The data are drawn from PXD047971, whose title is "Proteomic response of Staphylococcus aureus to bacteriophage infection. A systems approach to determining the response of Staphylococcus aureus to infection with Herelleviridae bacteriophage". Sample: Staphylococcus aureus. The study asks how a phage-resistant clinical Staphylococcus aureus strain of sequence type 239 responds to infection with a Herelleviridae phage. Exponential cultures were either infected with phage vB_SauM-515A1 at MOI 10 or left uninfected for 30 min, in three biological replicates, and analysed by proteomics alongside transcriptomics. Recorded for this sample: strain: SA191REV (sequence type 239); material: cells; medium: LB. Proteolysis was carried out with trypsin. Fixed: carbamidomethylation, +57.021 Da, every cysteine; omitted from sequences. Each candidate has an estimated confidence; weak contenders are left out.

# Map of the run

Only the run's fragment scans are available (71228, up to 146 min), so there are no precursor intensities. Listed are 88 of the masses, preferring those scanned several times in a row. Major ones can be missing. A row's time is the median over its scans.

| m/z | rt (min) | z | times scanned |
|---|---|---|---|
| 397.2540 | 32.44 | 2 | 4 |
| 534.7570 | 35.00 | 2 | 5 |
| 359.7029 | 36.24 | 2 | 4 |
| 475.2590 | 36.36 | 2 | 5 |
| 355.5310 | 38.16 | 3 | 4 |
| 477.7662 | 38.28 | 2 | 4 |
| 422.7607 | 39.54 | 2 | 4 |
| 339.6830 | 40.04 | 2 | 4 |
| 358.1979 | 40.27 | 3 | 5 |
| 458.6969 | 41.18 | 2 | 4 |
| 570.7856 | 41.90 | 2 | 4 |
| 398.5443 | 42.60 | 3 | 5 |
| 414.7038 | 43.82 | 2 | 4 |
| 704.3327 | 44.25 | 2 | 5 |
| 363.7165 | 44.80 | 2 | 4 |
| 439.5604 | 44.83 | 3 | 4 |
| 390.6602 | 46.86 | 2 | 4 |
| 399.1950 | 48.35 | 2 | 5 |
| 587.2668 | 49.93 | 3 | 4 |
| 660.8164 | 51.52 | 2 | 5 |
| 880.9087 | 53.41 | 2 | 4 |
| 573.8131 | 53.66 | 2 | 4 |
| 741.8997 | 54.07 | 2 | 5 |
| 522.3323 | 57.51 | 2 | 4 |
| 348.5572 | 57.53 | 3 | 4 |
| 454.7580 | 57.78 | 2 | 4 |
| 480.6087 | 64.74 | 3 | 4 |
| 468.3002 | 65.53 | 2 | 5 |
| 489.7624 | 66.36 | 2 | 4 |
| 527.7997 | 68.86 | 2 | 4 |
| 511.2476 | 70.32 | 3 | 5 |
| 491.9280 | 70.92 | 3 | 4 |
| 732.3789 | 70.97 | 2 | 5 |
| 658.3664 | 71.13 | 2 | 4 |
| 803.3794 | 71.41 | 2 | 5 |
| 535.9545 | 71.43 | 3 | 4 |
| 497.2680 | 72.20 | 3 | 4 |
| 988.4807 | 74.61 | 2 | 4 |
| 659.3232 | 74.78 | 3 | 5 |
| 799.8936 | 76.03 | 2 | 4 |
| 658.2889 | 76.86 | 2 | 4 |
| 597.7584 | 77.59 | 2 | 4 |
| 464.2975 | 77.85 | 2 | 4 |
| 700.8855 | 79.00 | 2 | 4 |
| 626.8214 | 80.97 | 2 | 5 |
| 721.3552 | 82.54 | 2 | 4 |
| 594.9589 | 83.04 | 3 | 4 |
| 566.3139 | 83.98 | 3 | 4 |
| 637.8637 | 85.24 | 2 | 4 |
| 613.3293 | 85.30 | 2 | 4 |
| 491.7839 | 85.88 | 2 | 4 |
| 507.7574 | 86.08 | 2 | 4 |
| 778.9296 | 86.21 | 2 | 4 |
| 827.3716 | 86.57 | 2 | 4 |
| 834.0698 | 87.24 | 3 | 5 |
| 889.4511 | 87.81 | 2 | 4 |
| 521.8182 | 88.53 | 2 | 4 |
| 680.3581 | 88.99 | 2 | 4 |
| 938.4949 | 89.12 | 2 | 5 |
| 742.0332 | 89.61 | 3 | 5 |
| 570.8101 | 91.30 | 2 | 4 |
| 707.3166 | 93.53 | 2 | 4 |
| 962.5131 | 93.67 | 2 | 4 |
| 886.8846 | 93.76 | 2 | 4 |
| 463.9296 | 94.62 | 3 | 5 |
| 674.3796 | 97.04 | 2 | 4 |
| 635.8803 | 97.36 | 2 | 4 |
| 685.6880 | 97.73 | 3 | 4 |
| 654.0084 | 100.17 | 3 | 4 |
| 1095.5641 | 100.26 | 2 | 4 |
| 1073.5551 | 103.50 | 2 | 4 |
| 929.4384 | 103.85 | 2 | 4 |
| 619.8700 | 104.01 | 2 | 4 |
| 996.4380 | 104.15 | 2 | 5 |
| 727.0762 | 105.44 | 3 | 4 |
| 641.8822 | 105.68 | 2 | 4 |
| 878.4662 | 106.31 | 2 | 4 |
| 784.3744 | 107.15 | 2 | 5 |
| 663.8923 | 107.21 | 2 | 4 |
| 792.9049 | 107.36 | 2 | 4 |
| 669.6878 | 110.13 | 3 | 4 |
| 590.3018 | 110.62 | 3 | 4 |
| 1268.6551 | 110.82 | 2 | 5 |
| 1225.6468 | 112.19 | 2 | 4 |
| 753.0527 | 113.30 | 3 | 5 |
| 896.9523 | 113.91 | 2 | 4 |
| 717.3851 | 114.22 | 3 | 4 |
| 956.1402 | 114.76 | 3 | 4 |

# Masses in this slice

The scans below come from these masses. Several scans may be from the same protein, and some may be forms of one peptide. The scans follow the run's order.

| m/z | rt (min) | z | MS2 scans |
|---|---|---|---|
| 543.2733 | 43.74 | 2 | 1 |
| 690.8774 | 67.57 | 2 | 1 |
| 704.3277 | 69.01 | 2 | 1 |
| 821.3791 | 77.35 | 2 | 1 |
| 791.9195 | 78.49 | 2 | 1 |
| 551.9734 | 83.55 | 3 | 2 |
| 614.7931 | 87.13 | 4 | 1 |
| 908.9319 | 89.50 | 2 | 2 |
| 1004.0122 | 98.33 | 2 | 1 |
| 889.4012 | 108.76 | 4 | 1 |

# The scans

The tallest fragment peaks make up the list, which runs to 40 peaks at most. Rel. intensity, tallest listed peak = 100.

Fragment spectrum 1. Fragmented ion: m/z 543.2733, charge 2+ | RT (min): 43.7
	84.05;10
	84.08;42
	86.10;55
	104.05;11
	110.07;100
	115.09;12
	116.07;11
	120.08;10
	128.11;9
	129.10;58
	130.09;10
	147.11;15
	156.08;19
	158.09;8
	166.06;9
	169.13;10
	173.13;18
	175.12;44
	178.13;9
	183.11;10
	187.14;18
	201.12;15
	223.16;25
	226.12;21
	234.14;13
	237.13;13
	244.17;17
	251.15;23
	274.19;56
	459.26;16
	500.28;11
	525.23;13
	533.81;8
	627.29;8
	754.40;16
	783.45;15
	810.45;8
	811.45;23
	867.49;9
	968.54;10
Explained peaks: 147.11 y1, 234.14 y2, 459.26 y4, 251.15 b2, 627.29 b5, 129.10 y1-H2O, 130.09 y1-NH3, 223.16 a2, 84.05 Imm-Q-NH3, 84.08 Imm-K-NH3, 86.10 Imm-L/I, 110.07 Imm-H, 120.08 Imm-F
Possible sequences:
- HLN[+0.9840]FNPQSK: 40%
- HLNFN[+0.9840]PQSK: 25%
Protein: Transketolase (tkt, P66962), if the peptide is right

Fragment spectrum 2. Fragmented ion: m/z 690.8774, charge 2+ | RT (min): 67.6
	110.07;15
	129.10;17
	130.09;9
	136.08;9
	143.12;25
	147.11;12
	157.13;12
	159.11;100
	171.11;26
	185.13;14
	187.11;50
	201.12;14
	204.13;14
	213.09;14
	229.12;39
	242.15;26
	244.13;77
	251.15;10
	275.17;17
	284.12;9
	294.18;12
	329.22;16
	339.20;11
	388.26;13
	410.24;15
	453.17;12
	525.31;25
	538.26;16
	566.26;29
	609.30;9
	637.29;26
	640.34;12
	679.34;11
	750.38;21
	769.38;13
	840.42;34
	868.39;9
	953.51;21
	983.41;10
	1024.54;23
Explained peaks: 147.11 y1, 204.13 y2, 275.17 y3, 388.26 y4, 525.31 y5, 640.34 y6, 769.38 y7, 840.42 y8, 953.51 y9, 1024.54 y10, 187.11 b2, 244.13 b3, 129.10 y1-H2O, 130.09 y1-NH3, 339.20 b4-H2O, 410.24 b5-H2O, 159.11 a2, 143.12 internal-GL-CO, 157.13 internal-LA-CO, 171.11 internal-GL, 185.13 internal-LA, 242.15 internal-GLA, 251.15 internal-HL, 453.17 internal-AEDH, 110.07 Imm-H
Possible sequences:
- SVGLALAEDHLAGK: 99%
Protein: Transketolase (tkt, P66962)

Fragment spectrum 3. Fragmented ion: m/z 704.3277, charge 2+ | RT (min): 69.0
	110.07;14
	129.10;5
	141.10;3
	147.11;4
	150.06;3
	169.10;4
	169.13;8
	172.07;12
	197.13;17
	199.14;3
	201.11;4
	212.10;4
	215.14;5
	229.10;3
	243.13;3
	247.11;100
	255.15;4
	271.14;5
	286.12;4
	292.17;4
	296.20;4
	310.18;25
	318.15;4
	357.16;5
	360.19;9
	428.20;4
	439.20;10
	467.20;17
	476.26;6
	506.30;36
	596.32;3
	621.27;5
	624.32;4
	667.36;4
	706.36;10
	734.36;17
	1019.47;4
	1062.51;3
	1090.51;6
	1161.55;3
Explained peaks: 150.06 y1, 247.11 y2, 318.15 y3, 467.20 b5, 621.27 b7, 734.36 b8, 1019.47 b11, 1090.51 b12, 1161.55 b13, 229.10 y2-H2O, 439.20 a5, 706.36 a8, 1062.51 a12, 141.10 internal-AP-CO, 169.10 internal-AP, 286.12 internal-PMG, 357.16 internal-PMGA, 428.20 internal-PMGAA, 110.07 Imm-H
Possible sequences:
- ANSGHPGLPMGAAPM: 99%
Protein: Transketolase (tkt, P66962)

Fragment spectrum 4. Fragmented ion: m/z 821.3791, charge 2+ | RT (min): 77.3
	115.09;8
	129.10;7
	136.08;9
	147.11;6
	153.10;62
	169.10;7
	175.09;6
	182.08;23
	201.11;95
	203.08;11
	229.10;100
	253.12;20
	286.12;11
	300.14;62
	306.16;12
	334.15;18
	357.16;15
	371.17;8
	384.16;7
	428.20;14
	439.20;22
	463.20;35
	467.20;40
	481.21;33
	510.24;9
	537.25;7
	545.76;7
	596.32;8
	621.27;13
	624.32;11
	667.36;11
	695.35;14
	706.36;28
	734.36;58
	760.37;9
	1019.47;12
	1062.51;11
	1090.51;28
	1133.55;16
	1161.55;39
Compared with scan 3, this peptide measures about 234.10 Da heavier. Recurring here: that scan's b5, b7, b8, b11, b12 and b13. Shifted by that mass: that scan's y1 to 384.16 (y3 here), y2 to 481.21 (y4 here).
Explained peaks: 182.08 y1, 253.12 y2, 384.16 y3, 481.21 y4, 467.20 b5, 621.27 b7, 734.36 b8, 1019.47 b11, 510.24 b11^2, 1090.51 b12, 545.76 b12^2, 1161.55 b13, 463.20 y4-H2O, 537.25 b12-NH3^2, 439.20 a5, 706.36 a8, 1062.51 a12, 1133.55 a13, 286.12 internal-PMG, 300.14 internal-APM, 357.16 internal-PMGA, 371.17 internal-AAPM, 428.20 internal-PMGAA, 136.08 Imm-Y
Possible sequences:
- ANSGHPGLPMGAAPMAY: 99%
Protein: Transketolase (tkt, P66962)

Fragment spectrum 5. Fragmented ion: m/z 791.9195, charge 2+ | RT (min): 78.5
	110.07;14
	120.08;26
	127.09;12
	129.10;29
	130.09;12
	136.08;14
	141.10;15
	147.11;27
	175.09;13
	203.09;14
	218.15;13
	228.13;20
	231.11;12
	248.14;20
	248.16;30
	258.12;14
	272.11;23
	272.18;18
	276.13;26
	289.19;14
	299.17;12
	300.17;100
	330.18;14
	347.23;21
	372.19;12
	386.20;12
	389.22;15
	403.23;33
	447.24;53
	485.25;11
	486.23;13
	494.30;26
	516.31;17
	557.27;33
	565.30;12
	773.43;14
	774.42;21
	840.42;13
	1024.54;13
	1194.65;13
Compared with scan 2, this peptide measures about 202.08 Da heavier. Recurring here: scan 2's y1, y8 and y10.
Explained peaks: 147.11 y1, 840.42 y8, 1024.54 y10, 1194.65 y12, 203.09 b2, 129.10 y1-H2O, 130.09 y1-NH3, 272.11 b3-H2O, 175.09 a2, 110.07 Imm-H
Possible sequences:
- AMSVGLALAEDHLAGK: 85%
Protein: Transketolase (tkt, P66962)

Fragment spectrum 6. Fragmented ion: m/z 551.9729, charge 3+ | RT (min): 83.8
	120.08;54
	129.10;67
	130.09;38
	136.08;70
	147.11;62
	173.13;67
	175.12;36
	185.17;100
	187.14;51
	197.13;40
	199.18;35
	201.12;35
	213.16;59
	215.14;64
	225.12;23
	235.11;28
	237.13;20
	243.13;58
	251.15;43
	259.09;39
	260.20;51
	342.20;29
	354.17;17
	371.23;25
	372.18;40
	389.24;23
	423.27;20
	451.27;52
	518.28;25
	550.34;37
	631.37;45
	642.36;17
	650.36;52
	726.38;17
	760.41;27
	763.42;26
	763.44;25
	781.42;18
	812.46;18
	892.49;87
Explained peaks: 147.11 y1, 260.20 y2, 389.24 y3, 518.28 y4, 631.37 y5, 760.41 y6, 201.12 b2, 451.27 b4, 550.34 b5, 781.42 b8, 129.10 y1-H2O, 130.09 y1-NH3, 371.23 y3-H2O, 173.13 a2, 423.27 a4, 354.17 internal-ELE-H2O, 372.18 internal-ELE
Possible sequences:
- SLLHVSGSLELEELK: 99%
Protein: Transketolase (tkt, P66962)

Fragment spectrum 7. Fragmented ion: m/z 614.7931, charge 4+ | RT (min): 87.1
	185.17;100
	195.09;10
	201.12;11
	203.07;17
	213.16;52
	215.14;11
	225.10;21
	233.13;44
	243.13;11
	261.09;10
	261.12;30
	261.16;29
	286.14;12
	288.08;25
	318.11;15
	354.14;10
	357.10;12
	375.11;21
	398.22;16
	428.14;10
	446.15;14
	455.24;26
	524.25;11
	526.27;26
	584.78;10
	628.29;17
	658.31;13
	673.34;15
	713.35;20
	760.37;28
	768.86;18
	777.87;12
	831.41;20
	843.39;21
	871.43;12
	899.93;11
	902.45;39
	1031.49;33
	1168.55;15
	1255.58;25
Explained peaks: 261.16 y2, 398.22 y3, 455.24 y4, 526.27 y5, 673.34 y6, 760.37 y7, 831.41 y8, 902.45 y9, 1168.55 y11, 584.78 y11^2, 1255.58 y12, 628.29 y12^2, 843.39 y16^2, 899.93 y17^2, 213.16 b2, 658.31 b7, 185.17 a2, 195.09 internal-GH, 201.12 internal-IS, 203.07 internal-SD, 225.10 internal-SH, 261.09 internal-ME, 286.14 internal-GDL, 288.08 internal-DGD, 318.11 internal-MEG, 354.14 internal-SHE, 375.11 internal-SDGD
Possible sequences:
- VLASDGDLMEGISHEAASFAGHNK: 99%
Protein: Transketolase (tkt, P66962)

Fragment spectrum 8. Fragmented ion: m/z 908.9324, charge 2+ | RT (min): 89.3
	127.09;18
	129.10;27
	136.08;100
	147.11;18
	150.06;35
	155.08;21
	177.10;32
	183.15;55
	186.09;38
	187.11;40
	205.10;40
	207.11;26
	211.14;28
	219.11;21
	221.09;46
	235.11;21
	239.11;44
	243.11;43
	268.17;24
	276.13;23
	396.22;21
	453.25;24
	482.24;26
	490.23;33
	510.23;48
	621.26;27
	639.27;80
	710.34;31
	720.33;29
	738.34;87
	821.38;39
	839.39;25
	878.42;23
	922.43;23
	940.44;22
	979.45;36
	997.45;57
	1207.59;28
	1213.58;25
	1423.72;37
Explained peaks: 150.06 y1, 221.09 y2, 239.11 b2, 510.23 b5, 639.27 b6, 738.34 b7, 839.39 b8, 940.44 b9, 997.45 b10, 1207.59 b12, 621.26 b6-H2O, 720.33 b7-H2O, 821.38 b8-H2O, 922.43 b9-H2O, 979.45 b10-H2O, 490.23 b10-H2O^2, 482.24 a5, 710.34 a7, 127.09 internal-GP-CO, 155.08 internal-GP, 177.10 internal-GF-CO, 183.15 internal-PL-CO, 186.09 internal-GQ, 205.10 internal-GF, 211.14 internal-PL, 219.11 internal-FA, 243.11 internal-GQG, 268.17 internal-GPL, 276.13 internal-GFA, 396.22 internal-PLGQ, 453.25 internal-PLGQG
Possible sequences:
- HTDGVEVTTGPLGQGFAM: 99%
Protein: Transketolase (tkt, P66962)

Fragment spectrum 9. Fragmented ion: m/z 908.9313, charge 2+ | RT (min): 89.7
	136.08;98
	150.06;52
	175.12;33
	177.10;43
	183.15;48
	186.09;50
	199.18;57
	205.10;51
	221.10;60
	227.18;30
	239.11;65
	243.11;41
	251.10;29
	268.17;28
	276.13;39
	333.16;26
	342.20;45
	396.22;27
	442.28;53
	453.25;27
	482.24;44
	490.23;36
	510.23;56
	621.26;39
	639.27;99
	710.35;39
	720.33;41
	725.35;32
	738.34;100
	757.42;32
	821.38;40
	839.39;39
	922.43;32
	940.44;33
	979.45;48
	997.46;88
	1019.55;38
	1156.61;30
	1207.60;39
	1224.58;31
Same precursor as scan 8 and at about the same time. Recurring here: scan 8's b6, b7, b8, b9, b10, b12, y1 and y2.
Explained peaks: 150.06 y1, 221.10 y2, 239.11 b2, 510.23 b5, 639.27 b6, 738.34 b7, 839.39 b8, 940.44 b9, 997.46 b10, 1207.60 b12, 725.35 b15^2, 621.26 b6-H2O, 720.33 b7-H2O, 821.38 b8-H2O, 922.43 b9-H2O, 979.45 b10-H2O, 490.23 b10-H2O^2, 482.24 a5, 710.35 a7, 177.10 internal-GF-CO, 186.09 internal-GQ, 205.10 internal-GF, 243.11 internal-GQG, 268.17 internal-GPL, 276.13 internal-GFA, 333.16 internal-QGF, 396.22 internal-PLGQ, 453.25 internal-PLGQG
Possible sequences:
- HTDGVEVTTGPLGQGFAM: 99%
Protein: Transketolase (tkt, P66962)

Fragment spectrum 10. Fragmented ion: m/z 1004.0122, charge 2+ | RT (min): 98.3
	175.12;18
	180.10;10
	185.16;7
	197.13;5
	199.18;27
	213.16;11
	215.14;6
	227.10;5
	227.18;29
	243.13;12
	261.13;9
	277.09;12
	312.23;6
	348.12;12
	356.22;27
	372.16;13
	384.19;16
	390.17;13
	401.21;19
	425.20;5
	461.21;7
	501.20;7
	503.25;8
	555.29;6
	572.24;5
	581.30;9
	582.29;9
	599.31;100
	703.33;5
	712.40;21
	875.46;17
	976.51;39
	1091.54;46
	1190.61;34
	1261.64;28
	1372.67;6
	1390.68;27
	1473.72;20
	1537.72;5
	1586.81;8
Explained peaks: 175.12 y1, 401.21 y3, 599.31 y5, 712.40 y6, 875.46 y7, 976.51 y8, 1091.54 y9, 1190.61 y10, 1261.64 y11, 1390.68 y12, 1537.72 y13, 227.18 b2, 356.22 b3, 384.19 y3-NH3, 581.30 y5-H2O, 582.29 y5-NH3, 1372.67 y12-H2O, 1473.72 y13-CH4SO, 1586.81 y14-CH4SO, 199.18 a2, 215.14 internal-LE-CO, 227.10 internal-PE, 243.13 internal-LE, 261.13 internal-LM[+15.9949], 277.09 internal-M[+15.9949]E, 348.12 internal-M[+15.9949]EA, 372.16 internal-ELM[+15.9949]-H2O, 390.17 internal-ELM[+15.9949], 425.20 internal-PTPE, 461.21 internal-LM[+15.9949]EA, 503.25 internal-LELM[+15.9949]
Possible sequences:
- ILELM[+15.9949]EAVDTYIPTPER selected as M+1: 90%
Protein: Elongation factor Tu (tuf, P64028)

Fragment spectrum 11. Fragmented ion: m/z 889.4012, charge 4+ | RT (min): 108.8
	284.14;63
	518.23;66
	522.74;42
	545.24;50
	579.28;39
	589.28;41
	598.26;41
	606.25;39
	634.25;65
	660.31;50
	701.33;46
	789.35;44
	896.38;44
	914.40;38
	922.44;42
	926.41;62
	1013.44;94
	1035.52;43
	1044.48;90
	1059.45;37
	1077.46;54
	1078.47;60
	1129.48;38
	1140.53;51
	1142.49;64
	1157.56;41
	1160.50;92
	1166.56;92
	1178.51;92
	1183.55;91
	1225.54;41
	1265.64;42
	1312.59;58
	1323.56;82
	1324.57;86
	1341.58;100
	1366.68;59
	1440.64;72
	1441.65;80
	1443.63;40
Explained peaks: 284.14 y3, 518.23 y5, 589.28 y6, 660.31 y7, 789.35 y8, 926.41 y9, 1013.44 y10, 1183.55 y12, 1312.59 y13, 1443.63 y14, 914.40 b8, 1077.46 b9, 1178.51 b10, 1341.58 b11, 1440.64 b12, 545.24 b5-H2O, 1059.45 b9-H2O, 1160.50 b10-H2O, 1323.56 b11-H2O, 1078.47 b9 13C, 1324.57 b11-H2O 13C, 1441.65 b12 13C
Possible sequences:
- EGYNVVDHYTYVLASDGDLMEGISHEAASFAGH: 90%
Protein: Transketolase (tkt, P66962)

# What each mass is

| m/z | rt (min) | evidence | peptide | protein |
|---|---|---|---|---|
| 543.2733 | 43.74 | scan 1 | HLN[+0.9840]FNPQSK (only a guess) | tkt, if the peptide is right |
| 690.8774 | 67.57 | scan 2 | SVGLALAEDHLAGK | tkt |
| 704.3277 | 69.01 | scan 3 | ANSGHPGLPMGAAPM | tkt |
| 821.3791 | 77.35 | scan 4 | ANSGHPGLPMGAAPMAY | tkt |
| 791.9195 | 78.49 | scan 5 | AMSVGLALAEDHLAGK | tkt |
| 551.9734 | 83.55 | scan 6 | SLLHVSGSLELEELK | tkt |
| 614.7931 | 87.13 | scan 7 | VLASDGDLMEGISHEAASFAGHNK | tkt |
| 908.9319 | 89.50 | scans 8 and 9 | HTDGVEVTTGPLGQGFAM | tkt |
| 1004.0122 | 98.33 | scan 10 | ILELM[+15.9949]EAVDTYIPTPER selected as M+1 | tuf |
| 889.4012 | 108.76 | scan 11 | EGYNVVDHYTYVLASDGDLMEGISHEAASFAGH | tkt |

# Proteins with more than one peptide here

- Scans 2, 3, 4, 5, 6, 7, 8, 9 and 11: 8 peptides of Transketolase (tkt, P66962). These scans cover residues 24-40, 75-89, 106-137 and 141-175 of its 662 residues. Scan 1 may belong here too.